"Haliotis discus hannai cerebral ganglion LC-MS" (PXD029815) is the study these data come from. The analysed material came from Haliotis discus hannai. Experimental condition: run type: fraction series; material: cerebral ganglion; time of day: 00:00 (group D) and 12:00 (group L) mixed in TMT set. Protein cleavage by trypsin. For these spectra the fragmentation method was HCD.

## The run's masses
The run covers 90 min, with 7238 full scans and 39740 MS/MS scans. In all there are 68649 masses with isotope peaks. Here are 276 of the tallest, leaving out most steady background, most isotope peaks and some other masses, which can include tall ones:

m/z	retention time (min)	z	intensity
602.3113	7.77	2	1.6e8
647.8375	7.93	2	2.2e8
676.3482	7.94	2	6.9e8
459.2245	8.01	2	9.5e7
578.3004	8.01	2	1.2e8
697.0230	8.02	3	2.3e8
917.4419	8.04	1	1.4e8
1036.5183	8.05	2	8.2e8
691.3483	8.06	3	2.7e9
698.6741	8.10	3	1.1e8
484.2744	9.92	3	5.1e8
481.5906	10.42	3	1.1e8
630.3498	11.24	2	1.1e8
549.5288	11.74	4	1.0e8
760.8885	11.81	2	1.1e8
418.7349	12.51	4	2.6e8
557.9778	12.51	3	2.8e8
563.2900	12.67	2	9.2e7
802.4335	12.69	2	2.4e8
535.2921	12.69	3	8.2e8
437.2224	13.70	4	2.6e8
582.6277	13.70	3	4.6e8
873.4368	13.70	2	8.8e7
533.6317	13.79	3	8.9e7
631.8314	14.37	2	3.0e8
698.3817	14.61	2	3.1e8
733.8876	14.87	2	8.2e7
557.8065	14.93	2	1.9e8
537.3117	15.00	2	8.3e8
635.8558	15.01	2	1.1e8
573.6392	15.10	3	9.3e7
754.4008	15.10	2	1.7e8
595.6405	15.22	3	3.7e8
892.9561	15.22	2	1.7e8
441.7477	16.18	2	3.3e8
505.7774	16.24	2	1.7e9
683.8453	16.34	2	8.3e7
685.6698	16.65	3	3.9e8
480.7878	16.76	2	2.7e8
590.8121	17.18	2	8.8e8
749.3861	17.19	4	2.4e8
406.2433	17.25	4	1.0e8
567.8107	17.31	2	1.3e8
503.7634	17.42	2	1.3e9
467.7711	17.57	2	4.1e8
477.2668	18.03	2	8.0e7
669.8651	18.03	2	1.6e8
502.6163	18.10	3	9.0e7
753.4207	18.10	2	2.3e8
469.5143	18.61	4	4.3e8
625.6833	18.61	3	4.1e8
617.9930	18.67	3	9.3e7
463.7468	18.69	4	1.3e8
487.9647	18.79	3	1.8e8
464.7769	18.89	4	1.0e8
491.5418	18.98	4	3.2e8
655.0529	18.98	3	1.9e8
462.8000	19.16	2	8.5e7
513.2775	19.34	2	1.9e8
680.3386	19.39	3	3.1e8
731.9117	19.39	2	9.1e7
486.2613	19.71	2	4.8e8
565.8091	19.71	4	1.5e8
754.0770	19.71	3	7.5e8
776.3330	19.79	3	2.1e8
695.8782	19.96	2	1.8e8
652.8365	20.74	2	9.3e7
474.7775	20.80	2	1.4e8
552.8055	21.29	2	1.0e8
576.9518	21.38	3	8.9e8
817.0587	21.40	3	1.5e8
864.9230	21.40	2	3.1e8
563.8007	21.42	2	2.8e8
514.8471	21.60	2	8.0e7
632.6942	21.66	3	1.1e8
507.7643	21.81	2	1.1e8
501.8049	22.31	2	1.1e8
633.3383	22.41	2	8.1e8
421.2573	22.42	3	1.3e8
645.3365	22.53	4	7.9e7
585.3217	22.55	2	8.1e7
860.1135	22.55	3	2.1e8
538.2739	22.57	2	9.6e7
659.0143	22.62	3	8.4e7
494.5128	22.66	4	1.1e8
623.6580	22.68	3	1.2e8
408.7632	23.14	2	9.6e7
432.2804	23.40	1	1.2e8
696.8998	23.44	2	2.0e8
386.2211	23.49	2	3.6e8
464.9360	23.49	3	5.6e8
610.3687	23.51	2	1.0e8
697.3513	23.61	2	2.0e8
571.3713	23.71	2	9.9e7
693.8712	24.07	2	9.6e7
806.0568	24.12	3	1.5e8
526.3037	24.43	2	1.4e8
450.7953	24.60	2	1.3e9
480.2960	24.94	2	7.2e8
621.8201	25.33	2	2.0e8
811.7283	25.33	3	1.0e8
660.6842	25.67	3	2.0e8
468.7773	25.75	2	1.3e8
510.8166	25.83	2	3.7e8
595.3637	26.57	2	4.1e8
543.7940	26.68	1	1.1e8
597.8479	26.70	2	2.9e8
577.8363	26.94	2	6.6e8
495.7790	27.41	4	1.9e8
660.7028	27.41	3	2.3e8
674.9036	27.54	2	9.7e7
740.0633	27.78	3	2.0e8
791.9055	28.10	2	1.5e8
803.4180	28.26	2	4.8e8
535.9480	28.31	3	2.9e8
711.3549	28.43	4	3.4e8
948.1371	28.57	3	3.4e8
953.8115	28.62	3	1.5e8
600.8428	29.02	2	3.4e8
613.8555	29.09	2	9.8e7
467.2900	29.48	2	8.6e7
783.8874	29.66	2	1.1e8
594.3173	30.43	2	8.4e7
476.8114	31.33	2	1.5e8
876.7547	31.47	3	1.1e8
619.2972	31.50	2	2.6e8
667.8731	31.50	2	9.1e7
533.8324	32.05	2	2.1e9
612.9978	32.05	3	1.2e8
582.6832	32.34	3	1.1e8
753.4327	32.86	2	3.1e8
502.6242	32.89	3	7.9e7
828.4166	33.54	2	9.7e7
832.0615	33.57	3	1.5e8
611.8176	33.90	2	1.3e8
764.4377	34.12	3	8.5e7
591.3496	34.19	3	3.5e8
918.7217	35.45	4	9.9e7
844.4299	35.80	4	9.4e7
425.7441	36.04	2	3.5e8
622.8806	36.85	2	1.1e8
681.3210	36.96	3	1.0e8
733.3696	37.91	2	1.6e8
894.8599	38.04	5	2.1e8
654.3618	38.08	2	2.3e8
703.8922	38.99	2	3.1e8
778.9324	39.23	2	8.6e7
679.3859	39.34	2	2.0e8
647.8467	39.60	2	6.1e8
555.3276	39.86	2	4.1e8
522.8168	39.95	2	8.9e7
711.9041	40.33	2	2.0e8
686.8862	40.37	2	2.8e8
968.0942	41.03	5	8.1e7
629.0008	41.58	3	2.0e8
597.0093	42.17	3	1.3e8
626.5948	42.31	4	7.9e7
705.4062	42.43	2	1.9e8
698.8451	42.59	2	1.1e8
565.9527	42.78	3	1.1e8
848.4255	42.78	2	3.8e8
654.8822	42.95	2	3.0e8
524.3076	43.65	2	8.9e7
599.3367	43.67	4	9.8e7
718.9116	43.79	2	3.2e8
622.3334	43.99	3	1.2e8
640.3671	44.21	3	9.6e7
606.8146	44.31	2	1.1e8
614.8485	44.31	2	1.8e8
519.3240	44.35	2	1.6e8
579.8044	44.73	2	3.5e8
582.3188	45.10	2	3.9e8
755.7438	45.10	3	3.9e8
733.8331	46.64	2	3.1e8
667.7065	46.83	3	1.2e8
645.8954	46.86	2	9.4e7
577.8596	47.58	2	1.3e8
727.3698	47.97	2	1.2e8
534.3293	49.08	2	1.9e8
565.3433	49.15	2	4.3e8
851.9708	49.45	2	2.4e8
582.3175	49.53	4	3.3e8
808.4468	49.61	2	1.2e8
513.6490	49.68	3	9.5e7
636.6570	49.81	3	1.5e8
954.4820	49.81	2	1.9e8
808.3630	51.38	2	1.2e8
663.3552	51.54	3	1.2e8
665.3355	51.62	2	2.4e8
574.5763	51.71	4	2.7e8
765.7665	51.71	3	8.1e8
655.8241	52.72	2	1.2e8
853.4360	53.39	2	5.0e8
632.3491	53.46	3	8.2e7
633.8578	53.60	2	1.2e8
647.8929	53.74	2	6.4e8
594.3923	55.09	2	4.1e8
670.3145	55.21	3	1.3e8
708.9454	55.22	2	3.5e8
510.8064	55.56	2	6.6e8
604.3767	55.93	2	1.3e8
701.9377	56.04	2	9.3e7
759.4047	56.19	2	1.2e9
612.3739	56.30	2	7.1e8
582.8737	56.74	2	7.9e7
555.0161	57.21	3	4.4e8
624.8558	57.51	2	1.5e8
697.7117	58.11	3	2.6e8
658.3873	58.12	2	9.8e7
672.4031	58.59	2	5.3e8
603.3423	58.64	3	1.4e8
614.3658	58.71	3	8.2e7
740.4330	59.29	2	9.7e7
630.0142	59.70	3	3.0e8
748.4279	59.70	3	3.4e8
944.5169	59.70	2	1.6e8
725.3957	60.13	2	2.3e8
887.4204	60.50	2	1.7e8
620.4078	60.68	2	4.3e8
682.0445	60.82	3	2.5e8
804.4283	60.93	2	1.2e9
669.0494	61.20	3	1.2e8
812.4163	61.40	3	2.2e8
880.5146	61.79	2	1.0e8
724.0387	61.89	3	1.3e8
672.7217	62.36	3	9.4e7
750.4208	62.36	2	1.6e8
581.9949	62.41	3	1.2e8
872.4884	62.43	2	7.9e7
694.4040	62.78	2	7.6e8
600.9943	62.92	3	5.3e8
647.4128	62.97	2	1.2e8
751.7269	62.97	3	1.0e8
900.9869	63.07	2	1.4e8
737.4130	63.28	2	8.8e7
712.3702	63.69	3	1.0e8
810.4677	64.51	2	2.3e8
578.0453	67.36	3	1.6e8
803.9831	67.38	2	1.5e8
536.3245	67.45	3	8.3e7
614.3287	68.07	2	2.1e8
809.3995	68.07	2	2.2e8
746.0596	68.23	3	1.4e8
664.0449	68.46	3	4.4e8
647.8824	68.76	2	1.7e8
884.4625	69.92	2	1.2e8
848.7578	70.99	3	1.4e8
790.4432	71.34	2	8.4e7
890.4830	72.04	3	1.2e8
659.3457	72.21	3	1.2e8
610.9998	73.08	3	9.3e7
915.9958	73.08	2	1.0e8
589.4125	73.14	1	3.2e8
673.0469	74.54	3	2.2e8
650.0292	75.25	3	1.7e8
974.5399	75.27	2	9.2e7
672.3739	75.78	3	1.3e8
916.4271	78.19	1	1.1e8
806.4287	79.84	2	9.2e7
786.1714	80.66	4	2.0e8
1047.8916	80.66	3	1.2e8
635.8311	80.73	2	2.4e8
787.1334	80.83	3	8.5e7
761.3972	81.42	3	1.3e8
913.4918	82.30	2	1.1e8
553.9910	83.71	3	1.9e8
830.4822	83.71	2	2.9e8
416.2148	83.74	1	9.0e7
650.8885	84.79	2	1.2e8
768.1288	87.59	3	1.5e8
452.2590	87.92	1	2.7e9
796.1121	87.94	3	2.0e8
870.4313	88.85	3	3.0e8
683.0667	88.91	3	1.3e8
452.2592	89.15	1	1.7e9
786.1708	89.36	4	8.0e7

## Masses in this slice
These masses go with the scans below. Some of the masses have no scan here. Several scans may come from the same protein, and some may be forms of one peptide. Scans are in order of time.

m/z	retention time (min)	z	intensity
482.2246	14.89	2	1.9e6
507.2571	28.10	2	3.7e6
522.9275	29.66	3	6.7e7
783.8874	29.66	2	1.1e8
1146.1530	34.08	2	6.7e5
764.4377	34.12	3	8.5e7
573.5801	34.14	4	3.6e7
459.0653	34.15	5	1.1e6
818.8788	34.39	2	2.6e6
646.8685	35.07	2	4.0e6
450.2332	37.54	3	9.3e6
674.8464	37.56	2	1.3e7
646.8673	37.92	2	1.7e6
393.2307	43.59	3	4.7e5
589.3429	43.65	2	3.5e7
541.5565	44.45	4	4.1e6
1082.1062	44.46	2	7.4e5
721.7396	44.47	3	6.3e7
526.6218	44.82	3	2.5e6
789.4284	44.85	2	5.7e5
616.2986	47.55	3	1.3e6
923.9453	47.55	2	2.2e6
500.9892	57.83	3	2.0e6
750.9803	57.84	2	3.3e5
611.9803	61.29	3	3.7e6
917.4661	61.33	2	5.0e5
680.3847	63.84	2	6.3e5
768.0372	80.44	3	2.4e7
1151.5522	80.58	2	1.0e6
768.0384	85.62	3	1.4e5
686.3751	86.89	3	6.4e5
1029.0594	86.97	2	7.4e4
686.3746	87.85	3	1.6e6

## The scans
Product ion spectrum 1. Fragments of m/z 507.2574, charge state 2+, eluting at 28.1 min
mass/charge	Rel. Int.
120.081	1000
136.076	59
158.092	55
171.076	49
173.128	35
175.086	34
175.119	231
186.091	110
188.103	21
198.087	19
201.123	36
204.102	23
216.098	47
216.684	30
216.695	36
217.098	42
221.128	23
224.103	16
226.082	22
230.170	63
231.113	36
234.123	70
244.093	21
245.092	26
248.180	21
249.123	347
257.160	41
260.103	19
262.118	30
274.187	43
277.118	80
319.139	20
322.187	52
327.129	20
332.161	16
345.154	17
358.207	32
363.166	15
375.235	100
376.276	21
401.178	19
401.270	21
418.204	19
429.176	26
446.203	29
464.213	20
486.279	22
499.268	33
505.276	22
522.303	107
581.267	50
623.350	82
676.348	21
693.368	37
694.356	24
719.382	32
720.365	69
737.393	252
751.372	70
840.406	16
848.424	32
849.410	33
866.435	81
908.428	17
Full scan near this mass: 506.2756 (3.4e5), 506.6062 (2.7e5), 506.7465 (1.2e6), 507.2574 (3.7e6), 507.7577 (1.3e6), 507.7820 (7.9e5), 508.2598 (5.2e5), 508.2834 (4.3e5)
Proposed sequence: FENTFTVR
Est. probability: 0.99
Protein: Hemocyanin type 1 (A0A7R6RYX0, Haliotis discus)
Matched peaks:
mz,ion
120.081,imm(F)
249.123,a2
737.393,y6
175.119,y1
522.303,y4
375.235,y3
623.350,y5
866.435,y7
277.118,b2
720.365,y6-NH3
158.092,y1-NH3
216.098,int(NT)
274.187,y2
257.160,y2-NH3
201.123,int(TV)
173.128,int(TV-CO)
849.410,y7-NH3
719.382,y6-H2O
358.207,y3-NH3
848.424,y7-H2O
505.276,y4-NH3
226.082,int(EN-H2O)
244.093,int(EN)
188.103,int(NT-CO)
464.213,int(NTFT)
198.087,int(NT-H2O)
363.166,a3

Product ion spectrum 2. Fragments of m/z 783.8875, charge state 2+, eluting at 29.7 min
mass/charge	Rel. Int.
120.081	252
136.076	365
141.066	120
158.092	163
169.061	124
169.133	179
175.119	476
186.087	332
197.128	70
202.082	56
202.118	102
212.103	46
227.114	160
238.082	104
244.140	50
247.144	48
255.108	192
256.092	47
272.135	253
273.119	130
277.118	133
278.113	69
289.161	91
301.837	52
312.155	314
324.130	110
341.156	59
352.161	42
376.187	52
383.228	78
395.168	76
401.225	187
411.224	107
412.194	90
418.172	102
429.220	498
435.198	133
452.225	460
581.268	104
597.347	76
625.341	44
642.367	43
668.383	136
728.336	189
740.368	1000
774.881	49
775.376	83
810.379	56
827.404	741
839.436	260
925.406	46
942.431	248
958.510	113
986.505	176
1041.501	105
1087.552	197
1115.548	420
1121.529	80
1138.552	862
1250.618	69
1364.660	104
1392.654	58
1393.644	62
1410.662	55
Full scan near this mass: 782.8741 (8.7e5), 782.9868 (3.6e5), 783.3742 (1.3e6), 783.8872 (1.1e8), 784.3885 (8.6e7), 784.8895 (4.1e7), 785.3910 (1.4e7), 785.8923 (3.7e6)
Proposed sequence: ANSRPVDVFEYNR
Est. probability: 0.99
Protein: Hemocyanin type 1 (A0A7R6RYX0, Haliotis discus)
Matched peaks:
mz,ion
740.368,b7
1138.552,y9
827.404,y6
429.220,b4
175.119,y1
452.225,y3
1115.548,b10
136.076,imm(Y)
186.087,b2
312.155,int(PVD)
839.436,b8
272.135,y2-NH3
120.081,imm(F)
942.431,y7
1087.552,a10
255.108,b3-H2O
728.336,y5
401.225,a4
169.133,int(PV-CO)
986.505,b9
158.092,a2
435.198,y3-NH3
277.118,int(FE)
273.119,b3
169.061,b2-NH3
958.510,a9
411.224,int(PVDV)
1041.501,y8
581.268,y4
1364.660,y11-NH3
289.161,y2
412.194,b4-NH3
775.376,p-NH3 2+
1121.529,y9-NH3
597.347,a6
197.128,int(PV)
278.113,int(YN)
1392.654,b12
202.082,int(NS)
810.379,y6-NH3
376.187,int(VFE)
244.140,int(SR)
774.881,p-H2O 2+
247.144,int(VF)
256.092,b3-NH3
925.406,y7-NH3
625.341,b6

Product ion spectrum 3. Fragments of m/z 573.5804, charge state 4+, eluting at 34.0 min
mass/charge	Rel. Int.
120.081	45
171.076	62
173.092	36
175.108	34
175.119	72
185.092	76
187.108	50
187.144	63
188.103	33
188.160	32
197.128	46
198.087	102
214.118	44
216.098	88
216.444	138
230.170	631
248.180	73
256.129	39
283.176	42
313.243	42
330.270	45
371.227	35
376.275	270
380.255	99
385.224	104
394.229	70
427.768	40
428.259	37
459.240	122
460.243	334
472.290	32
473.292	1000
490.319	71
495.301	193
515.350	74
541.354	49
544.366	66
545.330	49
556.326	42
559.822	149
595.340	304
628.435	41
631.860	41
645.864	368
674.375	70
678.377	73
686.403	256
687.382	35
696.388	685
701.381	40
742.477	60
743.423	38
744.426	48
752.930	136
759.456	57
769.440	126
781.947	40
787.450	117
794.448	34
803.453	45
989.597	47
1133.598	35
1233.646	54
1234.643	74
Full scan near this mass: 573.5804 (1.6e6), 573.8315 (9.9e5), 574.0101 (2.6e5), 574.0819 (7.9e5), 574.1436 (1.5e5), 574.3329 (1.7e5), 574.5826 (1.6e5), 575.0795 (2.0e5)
Proposed sequence: K[+229.1629]DVNTLTTAETENLRK[+229.1629]
Est. probability: 0.99
Protein: Hemocyanin type 1 (A0A7R6RYX0, Haliotis discus)
Matched peaks:
mz,ion
473.292,b2
696.388,y10 2+
230.170,intact tag
645.864,y9 2+
595.340,y8 2+
376.275,y1
686.403,b4
495.301,y6 2+
559.822,y7 2+
752.930,y11 2+
769.440,b5-H2O
787.450,b5
385.224,b5-H2O 2+
198.087,int(NT-H2O)
380.255,y4 2+
216.098,int(NT)
515.350,y2-NH3
394.229,b5 2+
544.366,a3
742.477,y4-NH3
759.456,a5
989.597,y6
330.270,a1
803.453,y12 2+
214.118,int(VN)
628.435,y3-NH3
173.092,int(TA)
687.382,y10-H2O 2+
794.448,y12-H2O 2+
188.103,int(NT-CO)

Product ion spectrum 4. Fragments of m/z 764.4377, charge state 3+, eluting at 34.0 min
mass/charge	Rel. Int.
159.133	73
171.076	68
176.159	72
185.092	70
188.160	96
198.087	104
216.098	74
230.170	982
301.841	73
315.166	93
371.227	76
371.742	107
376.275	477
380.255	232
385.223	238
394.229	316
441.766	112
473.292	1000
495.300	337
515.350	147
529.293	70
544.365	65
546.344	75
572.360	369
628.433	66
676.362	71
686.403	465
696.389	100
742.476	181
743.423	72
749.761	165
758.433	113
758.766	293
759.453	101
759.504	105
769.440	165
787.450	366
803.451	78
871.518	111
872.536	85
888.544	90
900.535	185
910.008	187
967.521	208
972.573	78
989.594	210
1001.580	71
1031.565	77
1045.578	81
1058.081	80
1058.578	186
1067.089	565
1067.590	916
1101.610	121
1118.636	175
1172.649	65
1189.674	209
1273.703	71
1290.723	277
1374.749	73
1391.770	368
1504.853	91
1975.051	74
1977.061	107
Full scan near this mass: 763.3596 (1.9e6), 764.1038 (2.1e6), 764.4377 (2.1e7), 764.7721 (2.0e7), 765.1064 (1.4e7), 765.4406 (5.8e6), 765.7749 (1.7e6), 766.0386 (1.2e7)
The same neutral mass as scan 3, at another charge and at about the same time. Recurring here: that scan's b5, b5 2+, y1, y4 2+, y6, y6 2+, y10 2+ and y12 2+.
Proposed sequence: K[+229.1629]DVNTLTTAETENLRK[+229.1629]
Est. probability: 0.50
Could also be: [+229.1629]-KDVNTLTTAETENLRK[+229.1629] (0.45)
Too few site-determining ions to place the modification firmly.
Protein: Hemocyanin type 1 (A0A7R6RYX0, Haliotis discus)
Matched peaks (top candidate):
mz,ion
473.292,b2
230.170,intact tag
376.275,y1
686.403,b4
572.360,b3
1391.770,y10
787.450,b5
495.300,y6 2+
394.229,b5 2+
758.766,p-NH3 3+
1290.723,y9
385.223,b5-H2O 2+
380.255,y4 2+
989.594,y6
1189.674,y8
967.521,y15 2+
910.008,y14 2+
900.535,b6
742.476,y4-NH3
1118.636,y7
769.440,b5-H2O
515.350,y2-NH3
1101.610,y7-NH3
758.433,p-H2O 3+
441.766,b6-H2O 2+
871.518,y5-NH3
371.742,y4-NH3 2+
759.504,y4
198.087,int(NT-H2O)
759.453,a5
696.389,y10 2+
315.166,int(VNT)
1504.853,y11
888.544,y5
872.536,a6
803.451,y12 2+
972.573,y6-NH3
216.098,int(NT)
1374.749,y10-NH3
1001.580,b7
1273.703,y9-NH3
628.433,y3-NH3
1172.649,y8-NH3
544.365,a3

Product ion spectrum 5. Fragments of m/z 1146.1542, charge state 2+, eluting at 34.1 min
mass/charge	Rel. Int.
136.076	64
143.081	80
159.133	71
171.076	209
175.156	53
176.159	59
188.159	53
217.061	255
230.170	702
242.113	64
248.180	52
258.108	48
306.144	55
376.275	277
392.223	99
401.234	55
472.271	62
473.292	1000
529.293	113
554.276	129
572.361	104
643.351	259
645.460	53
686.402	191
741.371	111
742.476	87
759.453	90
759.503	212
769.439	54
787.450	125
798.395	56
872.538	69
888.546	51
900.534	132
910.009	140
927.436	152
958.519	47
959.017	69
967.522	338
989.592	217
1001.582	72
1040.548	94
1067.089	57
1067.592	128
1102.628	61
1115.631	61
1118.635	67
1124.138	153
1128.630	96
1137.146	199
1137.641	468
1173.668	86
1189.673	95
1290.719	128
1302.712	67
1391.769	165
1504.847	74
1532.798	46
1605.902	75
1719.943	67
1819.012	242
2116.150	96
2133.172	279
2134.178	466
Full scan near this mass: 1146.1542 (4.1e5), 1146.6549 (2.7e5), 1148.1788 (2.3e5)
Same neutral mass as scan 3, in a different charge state and at about the same time. The peaks in common include scan 3's b2, b4, b5, y1 and y6.
Proposed sequence: K[+229.1629]DVNTLTTAETENLRK[+229.1629]
Est. probability: 0.95
Protein: Hemocyanin type 1 (A0A7R6RYX0, Haliotis discus)
Matched peaks:
mz,ion
473.292,b2
230.170,intact tag
1137.641,p-NH3 2+
967.522,y15 2+
376.275,y1
643.351,b10-NH3 2+
1819.012,y14
989.592,y6
759.503,y4
1137.146,p-H2O 2+
686.402,b4
1391.769,y10
910.009,y14 2+
900.534,b6
1290.719,y9
787.450,b5
572.361,b3
1189.673,y8
759.453,a5
742.476,y4-NH3
1173.668,b9
1605.902,y12
1504.847,y11
1001.582,b7
959.017,y15-NH3 2+
872.538,a6
1719.943,y13
1118.635,y7
1302.712,b10
1102.628,b8
769.439,b5-H2O
645.460,y3
888.546,y5
958.519,b15 2+
1532.798,b12

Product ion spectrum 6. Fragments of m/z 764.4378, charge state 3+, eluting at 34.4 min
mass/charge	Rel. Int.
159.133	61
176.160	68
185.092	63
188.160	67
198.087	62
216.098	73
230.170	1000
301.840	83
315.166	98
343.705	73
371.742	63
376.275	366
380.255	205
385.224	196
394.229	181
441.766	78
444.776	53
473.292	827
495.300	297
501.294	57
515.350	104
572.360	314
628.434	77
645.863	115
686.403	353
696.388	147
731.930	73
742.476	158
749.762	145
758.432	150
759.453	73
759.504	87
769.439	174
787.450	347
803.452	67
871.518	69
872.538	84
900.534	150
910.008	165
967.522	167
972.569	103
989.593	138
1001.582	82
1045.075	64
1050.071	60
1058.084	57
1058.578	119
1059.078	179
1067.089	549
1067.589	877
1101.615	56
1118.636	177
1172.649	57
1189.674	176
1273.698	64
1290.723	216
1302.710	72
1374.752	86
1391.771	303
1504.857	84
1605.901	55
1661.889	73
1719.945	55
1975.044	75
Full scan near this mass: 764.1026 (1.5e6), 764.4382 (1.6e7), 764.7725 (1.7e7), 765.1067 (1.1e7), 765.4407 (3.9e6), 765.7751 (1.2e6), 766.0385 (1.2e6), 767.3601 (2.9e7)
Same neutral mass as scan 3, in a different charge state and at about the same time. A modification may sit on another residue here, which would move the fragments between the two sites. Recurring here: scan 3's b5 2+, y1, y4 2+, y6, y6 2+, y9 2+, y10 2+ and y12 2+.
Proposed sequence: [+229.1629]-KDVNTLTTAETENLRK[+229.1629]
Est. probability: 0.95
Protein: Hemocyanin type 1 (A0A7R6RYX0, Haliotis discus)
Matched peaks:
mz,ion
230.170,intact tag
473.292,b2
376.275,y1
686.403,b4
787.450,b5
572.360,b3
1391.771,y10
495.300,y6 2+
1290.723,y9
380.255,y4 2+
385.224,b5-H2O 2+
394.229,b5 2+
1118.636,y7
1189.674,y8
769.439,b5-H2O
967.522,y15 2+
910.008,y14 2+
742.476,y4-NH3
900.534,b6
758.432,p-H2O 3+
696.388,y10 2+
989.593,y6
645.863,y9 2+
515.350,y2-NH3
972.569,y6-NH3
315.166,int(VNT)
759.504,y4
1374.752,y10-NH3
872.538,a6
1504.857,y11
1001.582,b7
441.766,b6-H2O 2+
628.434,y3-NH3
759.453,a5
216.098,int(NT)
343.705,b4 2+
1302.710,b10
871.518,y5-NH3
803.452,y12 2+
1273.698,y9-NH3
371.742,y4-NH3 2+
198.087,int(NT-H2O)
1172.649,y8-NH3
501.294,b7 2+
1101.615,y7-NH3
1605.901,y12
1719.945,y13
444.776,y5 2+

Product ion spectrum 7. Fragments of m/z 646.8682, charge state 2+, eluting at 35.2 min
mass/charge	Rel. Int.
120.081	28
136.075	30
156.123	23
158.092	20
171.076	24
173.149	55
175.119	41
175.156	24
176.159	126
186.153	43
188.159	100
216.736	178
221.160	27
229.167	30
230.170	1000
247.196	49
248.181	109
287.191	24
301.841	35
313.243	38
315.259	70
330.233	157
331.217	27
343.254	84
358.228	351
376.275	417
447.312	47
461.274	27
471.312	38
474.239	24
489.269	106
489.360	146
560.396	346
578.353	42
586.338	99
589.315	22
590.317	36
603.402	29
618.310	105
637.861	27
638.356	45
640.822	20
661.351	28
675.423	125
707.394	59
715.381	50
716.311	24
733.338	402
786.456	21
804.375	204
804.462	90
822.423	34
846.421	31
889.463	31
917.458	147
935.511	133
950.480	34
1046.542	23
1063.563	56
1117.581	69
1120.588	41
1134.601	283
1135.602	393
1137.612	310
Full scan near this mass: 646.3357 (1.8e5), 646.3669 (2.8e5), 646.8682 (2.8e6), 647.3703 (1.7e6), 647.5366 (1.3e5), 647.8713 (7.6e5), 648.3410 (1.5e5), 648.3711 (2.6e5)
Proposed sequence: [+229.1629]-QMEDALK[+229.1629]
Est. probability: 0.99
Protein: Hemocyanin type 1 (A0A7R6RYX0, Haliotis discus)
Matched peaks:
mz,ion
230.170,intact tag
376.275,y1
733.338,b4
358.228,b1
560.396,y3
804.375,b5
330.233,a1
917.458,b6
489.360,y2
935.511,y6
675.423,y4
489.269,b2
618.310,b3
804.462,y5
638.356,p-NH3 2+
590.317,a3
889.463,a6
637.861,p-H2O 2+
461.274,a2
716.311,b4-NH3
786.456,y5-H2O

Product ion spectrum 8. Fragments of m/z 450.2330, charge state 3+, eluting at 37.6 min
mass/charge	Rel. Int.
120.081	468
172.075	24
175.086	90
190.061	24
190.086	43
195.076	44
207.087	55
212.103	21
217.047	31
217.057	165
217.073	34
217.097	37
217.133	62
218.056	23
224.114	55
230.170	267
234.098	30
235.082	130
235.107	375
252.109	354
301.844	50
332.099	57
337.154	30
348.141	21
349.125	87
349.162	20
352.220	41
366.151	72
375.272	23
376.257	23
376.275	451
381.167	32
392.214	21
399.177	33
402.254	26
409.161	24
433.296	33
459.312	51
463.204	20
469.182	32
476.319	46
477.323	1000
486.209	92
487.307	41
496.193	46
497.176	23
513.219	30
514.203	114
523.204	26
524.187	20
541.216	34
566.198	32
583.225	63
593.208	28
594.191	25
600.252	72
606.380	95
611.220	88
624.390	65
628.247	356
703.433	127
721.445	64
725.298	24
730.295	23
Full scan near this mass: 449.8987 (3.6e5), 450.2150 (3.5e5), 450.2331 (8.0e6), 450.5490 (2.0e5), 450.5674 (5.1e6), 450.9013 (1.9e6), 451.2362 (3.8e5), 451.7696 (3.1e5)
Proposed sequence: DFNHNPFTK[+229.1629]
Est. probability: 0.99
Protein: Hemocyanin type 1 (A0A7R6RYX0, Haliotis discus)
Matched peaks:
mz,ion
477.323,y2
120.081,imm(F)
376.275,y1
235.107,a2
628.247,b5
252.109,int(NH)
230.170,intact tag
703.433,y4-H2O
514.203,b4
606.380,y3-H2O
486.209,a4
611.220,b5-NH3
366.151,int(NHN)
600.252,a5
624.390,y3
721.445,y4
224.114,int(NH-CO)
459.312,y2-H2O
496.193,b4-H2O
352.220,y4-H2O 2+
399.177,int(FNH)
513.219,int(FNHN)
725.298,b6
497.176,b4-NH3
212.103,int(NP)
349.162,int(HNP)
463.204,int(NHNP)

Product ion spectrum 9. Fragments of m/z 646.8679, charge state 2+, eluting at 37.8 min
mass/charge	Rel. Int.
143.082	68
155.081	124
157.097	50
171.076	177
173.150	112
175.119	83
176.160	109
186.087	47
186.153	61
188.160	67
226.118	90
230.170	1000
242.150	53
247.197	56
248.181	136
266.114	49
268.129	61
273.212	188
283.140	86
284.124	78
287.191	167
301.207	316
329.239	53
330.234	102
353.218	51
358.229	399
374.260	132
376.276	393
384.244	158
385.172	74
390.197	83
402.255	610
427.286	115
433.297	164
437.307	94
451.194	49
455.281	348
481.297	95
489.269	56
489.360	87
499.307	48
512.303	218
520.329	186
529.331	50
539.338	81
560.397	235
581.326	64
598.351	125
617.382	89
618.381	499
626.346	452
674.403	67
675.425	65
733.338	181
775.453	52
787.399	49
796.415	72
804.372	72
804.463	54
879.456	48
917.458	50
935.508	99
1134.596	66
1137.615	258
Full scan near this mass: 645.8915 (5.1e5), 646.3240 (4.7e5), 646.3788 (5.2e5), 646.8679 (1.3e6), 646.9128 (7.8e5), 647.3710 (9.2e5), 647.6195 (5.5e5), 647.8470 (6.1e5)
The same precursor as scan 7, but 3 min later. Shared peaks include that scan's b5, b6, y1, y2, y3, y4, y5 and y6.
Proposed sequence: [+229.1629]-QMEDALK[+229.1629]
Est. probability: 0.99
Protein: Hemocyanin type 1 (A0A7R6RYX0, Haliotis discus)
Matched peaks:
mz,ion
230.170,intact tag
358.229,b1
376.276,y1
560.397,y3
733.338,b4
330.234,a1
935.508,y6
489.360,y2
804.372,b5
675.425,y4
489.269,b2
804.463,y5
917.458,b6

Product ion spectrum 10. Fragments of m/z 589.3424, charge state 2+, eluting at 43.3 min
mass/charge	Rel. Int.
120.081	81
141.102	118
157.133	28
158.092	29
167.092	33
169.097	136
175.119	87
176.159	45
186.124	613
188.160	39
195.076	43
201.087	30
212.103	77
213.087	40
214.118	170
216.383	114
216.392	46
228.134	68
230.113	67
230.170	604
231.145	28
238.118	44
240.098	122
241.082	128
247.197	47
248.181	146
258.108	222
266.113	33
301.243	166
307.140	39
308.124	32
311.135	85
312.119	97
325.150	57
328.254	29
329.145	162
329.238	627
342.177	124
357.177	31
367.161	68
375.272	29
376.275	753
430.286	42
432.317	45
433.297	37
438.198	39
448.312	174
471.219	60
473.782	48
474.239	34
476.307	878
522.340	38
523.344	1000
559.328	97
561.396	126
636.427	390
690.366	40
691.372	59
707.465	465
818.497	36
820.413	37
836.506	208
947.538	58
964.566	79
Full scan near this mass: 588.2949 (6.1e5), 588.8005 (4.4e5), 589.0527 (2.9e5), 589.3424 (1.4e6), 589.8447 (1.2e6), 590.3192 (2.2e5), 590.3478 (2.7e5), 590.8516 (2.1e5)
Proposed sequence: NVQEALFK[+229.1629]
Est. probability: 0.99
Protein: Hemocyanin type 1 (A0A7R6RYX0, Haliotis discus)
Matched peaks:
mz,ion
523.344,y2
376.275,y1
186.124,a2
230.170,intact tag
707.465,y4
636.427,y3
258.108,int(QE)
836.506,y5
214.118,b2
329.145,int(QEA)
342.177,b3
240.098,int(QE-H2O)
311.135,int(QEA-H2O)
120.081,imm(F)
964.566,y6
228.134,int(VQ)
230.113,int(QE-CO)
471.219,b4
947.538,y6-NH3
325.150,b3-NH3
473.782,y6-H2O 2+
818.497,y5-H2O
357.177,int(VQE)
201.087,int(EA)

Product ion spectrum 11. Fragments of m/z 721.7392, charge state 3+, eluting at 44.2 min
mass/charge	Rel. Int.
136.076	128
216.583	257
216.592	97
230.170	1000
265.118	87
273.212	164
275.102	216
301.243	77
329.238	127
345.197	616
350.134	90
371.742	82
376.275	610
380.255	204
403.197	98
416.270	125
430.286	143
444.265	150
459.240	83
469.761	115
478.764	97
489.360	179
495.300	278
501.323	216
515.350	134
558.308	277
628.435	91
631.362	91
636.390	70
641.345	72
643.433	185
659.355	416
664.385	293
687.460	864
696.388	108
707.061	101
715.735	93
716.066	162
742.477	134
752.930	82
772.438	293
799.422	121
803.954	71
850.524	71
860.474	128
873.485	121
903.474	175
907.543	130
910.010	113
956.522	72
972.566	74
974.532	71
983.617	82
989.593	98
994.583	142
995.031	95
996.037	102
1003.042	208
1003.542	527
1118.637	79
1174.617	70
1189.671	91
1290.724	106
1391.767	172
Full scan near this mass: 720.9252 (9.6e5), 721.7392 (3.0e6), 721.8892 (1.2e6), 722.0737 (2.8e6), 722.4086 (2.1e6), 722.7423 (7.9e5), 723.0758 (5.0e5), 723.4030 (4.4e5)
Compared with scan 6, the neutral mass is about 128.10 Da lighter. The peaks in common include scan 6's y6, y6 2+, y7, y8, y9, y10, y10 2+ and y14 2+. Moved by the same mass: scan 6's b2 to 345.197 (b1 here), b3 to 444.265 (b2 here), b4 to 558.308 (b3 here), b5 to 659.355 (b4 here), b6 to 772.438 (b5 here).
Proposed sequence: [+229.1629]-DVNTLTTAETENLRK[+229.1629]
Est. probability: 0.99
Protein: Hemocyanin type 1 (A0A7R6RYX0, Haliotis discus)
Matched peaks:
mz,ion
230.170,intact tag
345.197,b1
376.275,y1
659.355,b4
772.438,b5
495.300,y6 2+
558.308,b3
380.255,y4 2+
1391.767,y10
716.066,p-NH3 3+
444.265,b2
742.477,y4-NH3
515.350,y2-NH3
860.474,y13 2+
416.270,a2
873.485,b6
910.010,y14 2+
696.388,y10 2+
1290.724,y9
989.593,y6
715.735,p-H2O 3+
628.435,y3-NH3
1189.671,y8
631.362,a4
371.742,y4-NH3 2+
752.930,y11 2+
1118.637,y7
972.566,y6-NH3
956.522,b7-H2O
641.345,b4-H2O
974.532,b7
1174.617,b9

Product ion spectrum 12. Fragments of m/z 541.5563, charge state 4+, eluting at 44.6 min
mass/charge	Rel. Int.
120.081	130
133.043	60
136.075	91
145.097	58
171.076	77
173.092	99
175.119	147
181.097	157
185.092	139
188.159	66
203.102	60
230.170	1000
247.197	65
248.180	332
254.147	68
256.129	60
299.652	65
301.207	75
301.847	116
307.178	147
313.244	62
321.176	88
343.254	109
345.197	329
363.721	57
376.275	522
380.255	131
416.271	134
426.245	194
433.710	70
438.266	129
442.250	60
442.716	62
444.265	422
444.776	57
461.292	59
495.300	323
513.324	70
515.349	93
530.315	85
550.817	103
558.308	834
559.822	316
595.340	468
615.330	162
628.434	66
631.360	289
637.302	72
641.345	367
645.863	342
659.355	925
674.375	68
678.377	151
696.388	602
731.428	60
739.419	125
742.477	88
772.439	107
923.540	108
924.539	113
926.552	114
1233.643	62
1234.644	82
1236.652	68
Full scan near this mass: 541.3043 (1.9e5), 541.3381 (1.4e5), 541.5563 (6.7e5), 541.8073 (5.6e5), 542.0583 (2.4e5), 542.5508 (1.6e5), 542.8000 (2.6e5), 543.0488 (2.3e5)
The same neutral mass as scan 11, at another charge and at about the same time. Recurring here: that scan's b2, b3, b4, b5, y1, y4 2+, y6 2+ and y10 2+.
Proposed sequence: [+229.1629]-DVNTLTTAETENLRK[+229.1629]
Est. probability: 0.99
Protein: Hemocyanin type 1 (A0A7R6RYX0, Haliotis discus)
Matched peaks:
mz,ion
230.170,intact tag
659.355,b4
558.308,b3
696.388,y10 2+
376.275,y1
595.340,y8 2+
444.265,b2
641.345,b4-H2O
645.863,y9 2+
345.197,b1
495.300,y6 2+
559.822,y7 2+
631.360,a4
185.092,int(TT-H2O)
416.271,a2
380.255,y4 2+
772.439,b5
550.817,y7-H2O 2+
173.092,int(TA)
515.349,y2-NH3
742.477,y4-NH3
530.315,a3
628.434,y3-NH3
203.102,int(TT)
145.097,int(TA-CO)
444.776,y5 2+

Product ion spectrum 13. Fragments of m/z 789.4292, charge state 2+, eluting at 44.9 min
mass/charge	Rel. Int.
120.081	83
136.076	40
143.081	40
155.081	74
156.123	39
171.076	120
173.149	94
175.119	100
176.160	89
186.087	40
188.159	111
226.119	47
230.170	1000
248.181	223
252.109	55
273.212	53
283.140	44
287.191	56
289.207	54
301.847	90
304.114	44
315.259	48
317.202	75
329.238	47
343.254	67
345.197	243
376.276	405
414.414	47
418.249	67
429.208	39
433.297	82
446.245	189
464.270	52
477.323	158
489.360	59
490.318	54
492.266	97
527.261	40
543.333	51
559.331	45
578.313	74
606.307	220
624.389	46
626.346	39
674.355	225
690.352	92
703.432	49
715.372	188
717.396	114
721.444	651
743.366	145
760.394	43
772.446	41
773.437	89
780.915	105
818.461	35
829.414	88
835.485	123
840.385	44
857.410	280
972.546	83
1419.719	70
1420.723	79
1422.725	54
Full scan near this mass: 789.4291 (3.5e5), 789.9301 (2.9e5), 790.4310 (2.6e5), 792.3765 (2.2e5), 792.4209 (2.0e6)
Relative to scan 8, the neutral mass is about 229.17 Da heavier. The peaks in common include that scan's y1, y2, y3 and y4. Shifted by that mass: that scan's b4 to 743.366, b5 to 857.410.
Proposed sequence: [+229.1629]-DFNHNPFTK[+229.1629]
Est. probability: 0.99
Protein: Hemocyanin type 1 (A0A7R6RYX0, Haliotis discus)
Matched peaks:
mz,ion
230.170,intact tag
721.444,y4
376.276,y1
857.410,b5
345.197,b1
606.307,b3
715.372,a4
477.323,y2
743.366,b4
835.485,y5
780.915,p-NH3 2+
492.266,b2
829.414,a5
120.081,imm(F)
972.546,y6
317.202,a1
578.313,a3
418.249,y5 2+
252.109,int(NH)
464.270,a2
703.432,y4-H2O
624.389,y3
840.385,b5-NH3
429.208,b5 2+
818.461,y5-NH3

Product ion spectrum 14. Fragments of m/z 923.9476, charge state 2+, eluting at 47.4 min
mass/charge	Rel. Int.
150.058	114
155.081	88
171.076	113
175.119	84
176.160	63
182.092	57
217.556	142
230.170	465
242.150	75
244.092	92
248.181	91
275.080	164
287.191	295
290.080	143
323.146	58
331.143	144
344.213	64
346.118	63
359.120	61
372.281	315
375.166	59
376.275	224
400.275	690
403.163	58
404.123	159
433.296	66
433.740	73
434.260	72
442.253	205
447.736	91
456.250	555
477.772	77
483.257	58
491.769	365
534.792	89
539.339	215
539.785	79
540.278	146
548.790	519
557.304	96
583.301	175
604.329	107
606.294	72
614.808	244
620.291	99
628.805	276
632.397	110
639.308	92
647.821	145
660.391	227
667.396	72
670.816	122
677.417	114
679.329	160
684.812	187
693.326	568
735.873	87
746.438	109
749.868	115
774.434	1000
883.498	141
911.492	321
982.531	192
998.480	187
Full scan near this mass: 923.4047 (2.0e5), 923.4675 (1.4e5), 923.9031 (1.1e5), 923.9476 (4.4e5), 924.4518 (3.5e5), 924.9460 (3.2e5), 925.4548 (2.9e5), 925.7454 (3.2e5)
Proposed sequence: [+229.1629]-GLPYNHANC[+57.0215]EIQAM
Est. probability: 0.99
Protein: Hemocyanin type 1 (A0A7R6RYX0, Haliotis discus)
Matched peaks:
mz,ion
774.434,b5
400.275,b2
693.326,b10 2+
548.790,b8 2+
230.170,intact tag
491.769,b7 2+
911.492,b6
372.281,a2
287.191,b1
628.805,b9 2+
660.391,b4
982.531,b7
684.812,b10-NH3 2+
275.080,int(NC[+57.0215])
404.123,int(NC[+57.0215]E)
540.278,b8-NH3 2+
331.143,y3-H2O
290.080,int(C[+57.0215]E)
883.498,a6
749.868,b11 2+
150.058,y1
632.397,a4
746.438,a5
620.291,b9-NH3 2+
539.785,b8-H2O 2+
242.150,int(IQ)
346.118,int(ANC[+57.0215])
375.166,int(PYN)
323.146,int(NHA)
403.163,int(C[+57.0215]EI)
483.257,b7-NH3 2+

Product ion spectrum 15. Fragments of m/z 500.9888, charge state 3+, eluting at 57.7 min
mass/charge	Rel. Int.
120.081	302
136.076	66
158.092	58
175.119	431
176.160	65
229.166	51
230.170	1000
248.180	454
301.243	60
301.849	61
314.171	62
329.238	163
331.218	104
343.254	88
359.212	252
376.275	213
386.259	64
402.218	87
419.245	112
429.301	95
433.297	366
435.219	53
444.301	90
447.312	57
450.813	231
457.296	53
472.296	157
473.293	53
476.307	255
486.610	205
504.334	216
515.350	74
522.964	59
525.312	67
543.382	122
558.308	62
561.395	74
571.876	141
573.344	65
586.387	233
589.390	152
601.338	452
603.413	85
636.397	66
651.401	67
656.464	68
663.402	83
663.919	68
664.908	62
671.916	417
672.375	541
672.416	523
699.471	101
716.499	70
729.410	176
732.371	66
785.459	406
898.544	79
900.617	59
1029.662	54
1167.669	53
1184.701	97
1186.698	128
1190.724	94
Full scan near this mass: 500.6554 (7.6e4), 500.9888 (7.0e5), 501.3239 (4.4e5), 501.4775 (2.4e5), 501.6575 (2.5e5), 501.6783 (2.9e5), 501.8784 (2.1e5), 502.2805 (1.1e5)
Proposed sequence: [+229.1629]-EIEALIAK[+229.1629]R
Est. probability: 0.99
Protein: Hemocyanin type 1 (A0A7R6RYX0, Haliotis discus)
Matched peaks:
mz,ion
230.170,intact tag
672.375,b4
601.338,b3
175.119,y1
785.459,b5
359.212,b1
586.387,y3-NH3
450.813,y6 2+
472.296,b2
571.876,y8 2+
331.218,a1
699.471,y4-NH3
444.301,a2
603.413,y3
898.544,b6
515.350,y2-NH3
716.499,y4
663.919,b8 2+
573.344,a3
314.171,int(IEA)
900.617,y6
158.092,y1-NH3
1029.662,y7

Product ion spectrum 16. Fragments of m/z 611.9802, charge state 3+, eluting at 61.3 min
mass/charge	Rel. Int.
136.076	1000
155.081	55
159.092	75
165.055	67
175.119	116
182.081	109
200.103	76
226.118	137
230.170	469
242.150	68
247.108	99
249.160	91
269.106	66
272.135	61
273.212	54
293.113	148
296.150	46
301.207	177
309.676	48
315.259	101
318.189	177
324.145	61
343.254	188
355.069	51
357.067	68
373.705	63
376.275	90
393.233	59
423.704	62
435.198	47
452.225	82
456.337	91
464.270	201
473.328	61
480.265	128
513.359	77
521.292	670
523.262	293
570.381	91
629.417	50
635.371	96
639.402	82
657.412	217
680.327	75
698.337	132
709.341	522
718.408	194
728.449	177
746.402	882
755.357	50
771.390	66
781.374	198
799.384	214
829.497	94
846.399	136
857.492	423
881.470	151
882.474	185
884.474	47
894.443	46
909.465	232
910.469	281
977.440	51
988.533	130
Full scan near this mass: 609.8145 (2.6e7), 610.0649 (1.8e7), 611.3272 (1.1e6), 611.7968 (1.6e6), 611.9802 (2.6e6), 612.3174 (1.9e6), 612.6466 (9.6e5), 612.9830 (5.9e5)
Proposed sequence: [+229.1629]-ILGGSAEMHWAYNR
Est. probability: 0.99
Protein: Hemocyanin type 1 (A0A7R6RYX0, Haliotis discus)
Matched peaks:
mz,ion
136.076,imm(Y)
709.341,y5
230.170,intact tag
857.492,b7
523.262,y4
657.412,b5
343.254,b1
728.449,b6
846.399,y6
988.533,b8
175.119,y1
315.259,a1
829.497,a7
456.337,b2
570.381,b4
452.225,y3
639.402,b5-H2O
513.359,b3
159.092,imm(W)
423.704,y6 2+
272.135,y2-NH3
977.440,y7
629.417,a5
435.198,y3-NH3

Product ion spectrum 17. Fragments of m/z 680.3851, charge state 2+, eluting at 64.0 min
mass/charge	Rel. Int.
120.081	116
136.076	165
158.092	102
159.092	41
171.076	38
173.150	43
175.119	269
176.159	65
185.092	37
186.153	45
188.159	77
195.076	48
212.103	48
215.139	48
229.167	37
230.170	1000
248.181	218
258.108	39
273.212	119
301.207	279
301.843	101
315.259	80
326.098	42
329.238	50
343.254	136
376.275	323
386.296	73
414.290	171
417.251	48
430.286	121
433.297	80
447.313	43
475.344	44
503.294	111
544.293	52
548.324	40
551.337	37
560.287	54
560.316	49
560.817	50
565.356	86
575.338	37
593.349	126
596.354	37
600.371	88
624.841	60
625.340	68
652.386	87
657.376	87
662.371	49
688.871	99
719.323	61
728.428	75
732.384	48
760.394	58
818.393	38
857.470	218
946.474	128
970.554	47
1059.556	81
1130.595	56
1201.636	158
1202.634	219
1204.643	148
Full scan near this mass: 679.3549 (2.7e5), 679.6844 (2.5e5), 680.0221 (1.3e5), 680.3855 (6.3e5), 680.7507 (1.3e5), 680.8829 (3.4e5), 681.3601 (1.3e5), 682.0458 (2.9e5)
Proposed sequence: [+229.1629]-AIWQELQSR
Est. probability: 0.99
Protein: Hemocyanin type 1 (A0A7R6RYX0, Haliotis discus)
Matched peaks:
mz,ion
230.170,intact tag
301.207,b1
175.119,y1
857.470,b5
414.290,b2
946.474,y7
273.212,a1
503.294,y4
158.092,y1-NH3
600.371,b3
1059.556,y8
728.428,b4
386.296,a2
760.394,y6
970.554,b6
159.092,imm(W)

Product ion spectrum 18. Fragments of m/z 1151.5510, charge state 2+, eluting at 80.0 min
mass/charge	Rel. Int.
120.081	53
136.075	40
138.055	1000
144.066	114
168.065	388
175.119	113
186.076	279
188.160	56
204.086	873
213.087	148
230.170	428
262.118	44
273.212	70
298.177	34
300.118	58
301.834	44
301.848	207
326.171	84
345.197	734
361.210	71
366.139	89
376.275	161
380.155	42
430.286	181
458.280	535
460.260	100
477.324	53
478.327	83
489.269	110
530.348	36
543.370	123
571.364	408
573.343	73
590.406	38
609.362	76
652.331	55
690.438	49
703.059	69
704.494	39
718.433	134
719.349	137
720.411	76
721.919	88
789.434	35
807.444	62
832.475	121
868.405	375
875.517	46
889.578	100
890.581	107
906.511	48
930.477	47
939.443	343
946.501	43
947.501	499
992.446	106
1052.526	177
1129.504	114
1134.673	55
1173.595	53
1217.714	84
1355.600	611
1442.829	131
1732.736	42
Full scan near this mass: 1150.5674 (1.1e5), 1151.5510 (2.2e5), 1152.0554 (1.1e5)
Proposed sequence: [+229.1629]-DLLFNDPEHGSESFFYR
Est. probability: 0.99
Protein: Hemocyanin type 1 (A0A7R6RYX0, Haliotis discus)
Matched peaks:
mz,ion
345.197,b1
1355.600,y11
458.280,b2
947.501,b6
230.170,intact tag
571.364,b3
430.286,a2
719.349,y5
718.433,b4
543.370,a3
832.475,b5
1129.504,y9
175.119,y1
992.446,y8
120.081,imm(F)
1173.595,b8
690.438,a4
930.477,b6-NH3
136.075,imm(Y)

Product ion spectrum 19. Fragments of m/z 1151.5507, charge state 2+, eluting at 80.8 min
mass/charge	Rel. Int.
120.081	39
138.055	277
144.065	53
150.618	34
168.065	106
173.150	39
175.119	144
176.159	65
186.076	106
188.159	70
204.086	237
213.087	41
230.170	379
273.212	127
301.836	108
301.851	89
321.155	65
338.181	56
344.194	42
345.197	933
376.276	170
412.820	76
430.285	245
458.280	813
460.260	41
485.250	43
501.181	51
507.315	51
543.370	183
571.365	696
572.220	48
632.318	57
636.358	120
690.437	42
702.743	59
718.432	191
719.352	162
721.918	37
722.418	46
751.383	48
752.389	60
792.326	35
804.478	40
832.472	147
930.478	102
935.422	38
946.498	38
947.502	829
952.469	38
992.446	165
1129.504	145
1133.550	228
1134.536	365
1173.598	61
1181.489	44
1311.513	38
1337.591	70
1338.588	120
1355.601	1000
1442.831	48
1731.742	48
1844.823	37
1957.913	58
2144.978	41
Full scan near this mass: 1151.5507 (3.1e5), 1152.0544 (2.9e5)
The same precursor as scan 18. Shared peaks include that scan's b5, b6, b8, y1, y5, y8, y9 and y11.
Proposed sequence: [+229.1629]-DLLFNDPEHGSESFFYR
Est. probability: 0.99
Protein: Hemocyanin type 1 (A0A7R6RYX0, Haliotis discus)
Matched peaks:
mz,ion
1355.601,y11
345.197,b1
947.502,b6
458.280,b2
571.365,b3
230.170,intact tag
430.285,a2
718.432,b4
543.370,a3
992.446,y8
719.352,y5
832.472,b5
1129.504,y9
175.119,y1
930.478,b6-NH3
1337.591,y11-H2O
321.155,y2-NH3
1173.598,b8
1957.913,y16
632.318,y4
338.181,y2
1731.742,y14
485.250,y3
690.437,a4
213.087,int(DP)
804.478,a5
120.081,imm(F)
935.422,y7
1844.823,y15

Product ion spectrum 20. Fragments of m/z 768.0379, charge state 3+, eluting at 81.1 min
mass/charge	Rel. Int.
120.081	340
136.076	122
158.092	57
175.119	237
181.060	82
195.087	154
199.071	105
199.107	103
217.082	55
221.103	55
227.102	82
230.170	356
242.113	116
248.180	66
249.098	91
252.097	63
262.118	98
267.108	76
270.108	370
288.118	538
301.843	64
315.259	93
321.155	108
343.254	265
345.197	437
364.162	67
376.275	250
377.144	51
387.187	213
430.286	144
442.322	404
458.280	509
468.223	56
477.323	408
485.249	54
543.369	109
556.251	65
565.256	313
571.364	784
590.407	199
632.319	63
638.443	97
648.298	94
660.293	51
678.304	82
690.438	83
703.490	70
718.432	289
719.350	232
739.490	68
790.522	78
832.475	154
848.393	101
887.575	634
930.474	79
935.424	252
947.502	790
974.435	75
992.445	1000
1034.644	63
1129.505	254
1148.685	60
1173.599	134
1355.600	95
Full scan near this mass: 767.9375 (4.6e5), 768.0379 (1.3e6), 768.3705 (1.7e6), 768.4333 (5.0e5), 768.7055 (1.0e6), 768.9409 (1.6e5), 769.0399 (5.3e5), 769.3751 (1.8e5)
The same neutral mass as scan 18, in a different charge state. Recurring here: scan 18's b5, b6, b8, y1, y5, y8, y9 and y11.
Proposed sequence: [+229.1629]-DLLFNDPEHGSESFFYR
Est. probability: 0.99
Protein: Hemocyanin type 1 (A0A7R6RYX0, Haliotis discus)
Matched peaks:
mz,ion
992.445,y8
947.502,b6
571.364,b3
458.280,b2
345.197,b1
230.170,intact tag
120.081,imm(F)
565.256,y9 2+
718.432,b4
1129.505,y9
935.424,y7
175.119,y1
719.350,y5
195.087,int(HG)
832.475,b5
430.286,a2
1173.599,b8
136.076,imm(Y)
543.369,a3
321.155,y2-NH3
199.071,int(SE-H2O)
199.107,int(PE-CO)
848.393,y6
262.118,int(FN)
1355.600,y11
249.098,int(EH-H2O)
690.438,a4
227.102,int(PE)
678.304,y11 2+
930.474,b6-NH3
267.108,int(EH)
974.435,y8-H2O
364.162,int(PEH)
556.251,y9-H2O 2+
632.319,y4
158.092,y1-NH3
217.082,int(SE)
485.249,y3
377.144,int(FND)

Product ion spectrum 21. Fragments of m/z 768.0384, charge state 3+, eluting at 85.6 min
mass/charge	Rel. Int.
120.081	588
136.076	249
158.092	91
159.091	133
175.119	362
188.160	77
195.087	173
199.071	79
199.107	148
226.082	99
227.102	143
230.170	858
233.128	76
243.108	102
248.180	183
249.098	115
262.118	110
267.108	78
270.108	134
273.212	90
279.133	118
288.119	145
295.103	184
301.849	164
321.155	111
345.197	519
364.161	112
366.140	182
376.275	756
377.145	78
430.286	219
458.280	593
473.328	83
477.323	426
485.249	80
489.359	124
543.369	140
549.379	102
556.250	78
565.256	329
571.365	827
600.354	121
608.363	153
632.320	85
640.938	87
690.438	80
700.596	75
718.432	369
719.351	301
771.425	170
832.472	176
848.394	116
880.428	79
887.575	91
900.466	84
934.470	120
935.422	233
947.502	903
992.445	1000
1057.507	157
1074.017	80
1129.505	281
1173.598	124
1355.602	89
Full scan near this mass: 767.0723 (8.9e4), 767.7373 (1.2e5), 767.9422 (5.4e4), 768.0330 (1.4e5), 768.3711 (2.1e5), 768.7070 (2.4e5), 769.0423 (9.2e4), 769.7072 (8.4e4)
Same precursor as scan 20, but 5 min later. Shared peaks include scan 20's y4, y5, y6, y7, y8, y9, y9 2+ and y11.
Proposed sequence: [+229.1629]-DLLFNDPEHGSESFFYR
Est. probability: 0.99
Protein: Hemocyanin type 1 (A0A7R6RYX0, Haliotis discus)
Matched peaks:
mz,ion
992.445,y8
947.502,b6
230.170,intact tag
571.365,b3
458.280,b2
120.081,imm(F)
345.197,b1
718.432,b4
175.119,y1
565.256,y9 2+
719.351,y5
1129.505,y9
136.076,imm(Y)
935.422,y7
430.286,a2
832.472,b5
195.087,int(HG)
199.107,int(PE-CO)
227.102,int(PE)
543.369,a3
1173.598,b8
848.394,y6
249.098,int(EH-H2O)
364.161,int(PEH)
321.155,y2-NH3
262.118,int(FN)
158.092,y1-NH3
1355.602,y11
632.320,y4
485.249,y3
690.438,a4
377.145,int(FND)
556.250,y9-H2O 2+
267.108,int(EH)

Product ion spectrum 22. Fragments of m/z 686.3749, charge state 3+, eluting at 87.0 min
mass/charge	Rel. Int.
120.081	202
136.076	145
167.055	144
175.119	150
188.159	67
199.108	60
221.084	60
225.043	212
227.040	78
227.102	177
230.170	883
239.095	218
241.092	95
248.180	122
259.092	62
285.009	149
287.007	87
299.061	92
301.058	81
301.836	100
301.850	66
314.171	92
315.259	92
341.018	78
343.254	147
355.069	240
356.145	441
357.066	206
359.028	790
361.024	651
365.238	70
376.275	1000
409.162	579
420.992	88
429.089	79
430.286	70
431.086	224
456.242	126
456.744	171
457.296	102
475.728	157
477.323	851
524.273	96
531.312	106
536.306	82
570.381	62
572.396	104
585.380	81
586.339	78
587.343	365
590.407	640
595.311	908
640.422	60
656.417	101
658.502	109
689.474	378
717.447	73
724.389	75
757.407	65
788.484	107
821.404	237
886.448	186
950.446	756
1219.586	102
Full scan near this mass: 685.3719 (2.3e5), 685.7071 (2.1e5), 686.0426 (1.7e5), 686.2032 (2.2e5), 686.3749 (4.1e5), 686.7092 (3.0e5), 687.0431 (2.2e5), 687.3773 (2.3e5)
Proposed sequence: [+229.1629]-QVLFALEQTDFC[+57.0215]K[+229.1629]
Est. probability: 0.90
Protein: Hemocyanin type 1 (A0A7R6RYX0, Haliotis discus)
Matched peaks:
mz,ion
376.275,y1
230.170,intact tag
120.081,imm(F)
788.484,b5
457.296,b2
536.306,y2
717.447,b4
570.381,b3

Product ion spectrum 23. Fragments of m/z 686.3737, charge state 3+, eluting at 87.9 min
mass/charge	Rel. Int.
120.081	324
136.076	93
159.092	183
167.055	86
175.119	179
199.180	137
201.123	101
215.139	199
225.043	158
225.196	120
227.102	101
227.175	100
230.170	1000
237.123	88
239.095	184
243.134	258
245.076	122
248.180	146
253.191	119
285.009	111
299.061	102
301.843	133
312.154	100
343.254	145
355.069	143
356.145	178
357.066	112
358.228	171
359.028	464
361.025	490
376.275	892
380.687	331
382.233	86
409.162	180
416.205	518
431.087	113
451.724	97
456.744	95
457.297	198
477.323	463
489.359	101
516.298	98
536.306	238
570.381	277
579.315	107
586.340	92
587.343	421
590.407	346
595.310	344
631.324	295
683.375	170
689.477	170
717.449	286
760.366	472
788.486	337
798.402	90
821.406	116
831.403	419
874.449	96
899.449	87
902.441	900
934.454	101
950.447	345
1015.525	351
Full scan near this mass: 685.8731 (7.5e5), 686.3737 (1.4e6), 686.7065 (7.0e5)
The same precursor as scan 22. Recurring here: that scan's b2, b3, b4, b5, y1 and y2.
Proposed sequence: [+229.1629]-QVLFALEQTDFC[+57.0215]K[+229.1629]
Est. probability: 0.99
Protein: Hemocyanin type 1 (A0A7R6RYX0, Haliotis discus)
Matched peaks:
mz,ion
230.170,intact tag
376.275,y1
788.486,b5
120.081,imm(F)
717.449,b4
570.381,b3
536.306,y2
457.297,b2
358.228,b1
683.375,y3
798.402,y4
899.449,y5

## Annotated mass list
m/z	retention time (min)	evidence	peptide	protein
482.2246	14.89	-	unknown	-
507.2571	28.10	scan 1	FENTFTVR	Hemocyanin type 1 (A0A7R6RYX0)
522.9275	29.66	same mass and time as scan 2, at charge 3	ANSRPVDVFEYNR	Hemocyanin type 1 (A0A7R6RYX0)
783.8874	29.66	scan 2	ANSRPVDVFEYNR	Hemocyanin type 1 (A0A7R6RYX0)
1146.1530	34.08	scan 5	K[+229.1629]DVNTLTTAETENLRK[+229.1629]	Hemocyanin type 1 (A0A7R6RYX0)
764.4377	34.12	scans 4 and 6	[+229.1629]-KDVNTLTTAETENLRK[+229.1629]	Hemocyanin type 1 (A0A7R6RYX0)
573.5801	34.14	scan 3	K[+229.1629]DVNTLTTAETENLRK[+229.1629]	Hemocyanin type 1 (A0A7R6RYX0)
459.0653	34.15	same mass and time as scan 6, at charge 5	[+229.1629]-KDVNTLTTAETENLRK[+229.1629]	Hemocyanin type 1 (A0A7R6RYX0)
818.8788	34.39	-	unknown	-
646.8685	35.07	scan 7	[+229.1629]-QMEDALK[+229.1629]	Hemocyanin type 1 (A0A7R6RYX0)
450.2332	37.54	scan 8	DFNHNPFTK[+229.1629]	Hemocyanin type 1 (A0A7R6RYX0)
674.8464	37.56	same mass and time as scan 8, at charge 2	DFNHNPFTK[+229.1629]	Hemocyanin type 1 (A0A7R6RYX0)
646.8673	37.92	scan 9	[+229.1629]-QMEDALK[+229.1629]	Hemocyanin type 1 (A0A7R6RYX0)
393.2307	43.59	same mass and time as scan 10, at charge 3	NVQEALFK[+229.1629]	Hemocyanin type 1 (A0A7R6RYX0)
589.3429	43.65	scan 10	NVQEALFK[+229.1629]	Hemocyanin type 1 (A0A7R6RYX0)
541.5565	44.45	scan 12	[+229.1629]-DVNTLTTAETENLRK[+229.1629]	Hemocyanin type 1 (A0A7R6RYX0)
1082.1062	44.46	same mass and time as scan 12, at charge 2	[+229.1629]-DVNTLTTAETENLRK[+229.1629]	Hemocyanin type 1 (A0A7R6RYX0)
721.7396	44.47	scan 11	[+229.1629]-DVNTLTTAETENLRK[+229.1629]	Hemocyanin type 1 (A0A7R6RYX0)
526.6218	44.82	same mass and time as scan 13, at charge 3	[+229.1629]-DFNHNPFTK[+229.1629]	Hemocyanin type 1 (A0A7R6RYX0)
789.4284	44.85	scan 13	[+229.1629]-DFNHNPFTK[+229.1629]	Hemocyanin type 1 (A0A7R6RYX0)
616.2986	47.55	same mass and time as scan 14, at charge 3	[+229.1629]-GLPYNHANC[+57.0215]EIQAM	Hemocyanin type 1 (A0A7R6RYX0)
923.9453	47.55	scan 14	[+229.1629]-GLPYNHANC[+57.0215]EIQAM	Hemocyanin type 1 (A0A7R6RYX0)
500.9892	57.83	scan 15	[+229.1629]-EIEALIAK[+229.1629]R	Hemocyanin type 1 (A0A7R6RYX0)
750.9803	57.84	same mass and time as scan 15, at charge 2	[+229.1629]-EIEALIAK[+229.1629]R	Hemocyanin type 1 (A0A7R6RYX0)
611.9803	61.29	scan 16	[+229.1629]-ILGGSAEMHWAYNR	Hemocyanin type 1 (A0A7R6RYX0)
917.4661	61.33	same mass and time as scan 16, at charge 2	[+229.1629]-ILGGSAEMHWAYNR	Hemocyanin type 1 (A0A7R6RYX0)
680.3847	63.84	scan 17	[+229.1629]-AIWQELQSR	Hemocyanin type 1 (A0A7R6RYX0)
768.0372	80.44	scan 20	[+229.1629]-DLLFNDPEHGSESFFYR	Hemocyanin type 1 (A0A7R6RYX0)
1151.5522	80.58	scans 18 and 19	[+229.1629]-DLLFNDPEHGSESFFYR	Hemocyanin type 1 (A0A7R6RYX0)
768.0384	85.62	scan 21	[+229.1629]-DLLFNDPEHGSESFFYR	Hemocyanin type 1 (A0A7R6RYX0)
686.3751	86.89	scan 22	[+229.1629]-QVLFALEQTDFC[+57.0215]K[+229.1629]	Hemocyanin type 1 (A0A7R6RYX0)
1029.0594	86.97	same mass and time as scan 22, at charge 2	[+229.1629]-QVLFALEQTDFC[+57.0215]K[+229.1629]	Hemocyanin type 1 (A0A7R6RYX0)
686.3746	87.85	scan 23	[+229.1629]-QVLFALEQTDFC[+57.0215]K[+229.1629]	Hemocyanin type 1 (A0A7R6RYX0)

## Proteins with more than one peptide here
- Scans 1, 2, 3, 4, 5, 6, 7, 8, 9, 10, 11, 12, 13, 14, 15, 16, 17, 18, 19, 20, 21, 22 and 23: 13 peptides of Hemocyanin type 1 (A0A7R6RYX0, Haliotis discus). These scans cover residues 2230-2245, 2318-2326, 2351-2359, 2389-2397, 2437-2450, 2525-2540, 2595-2601, 2651-2680, 2738-2751 and 2770-2782 of its 3420 residues.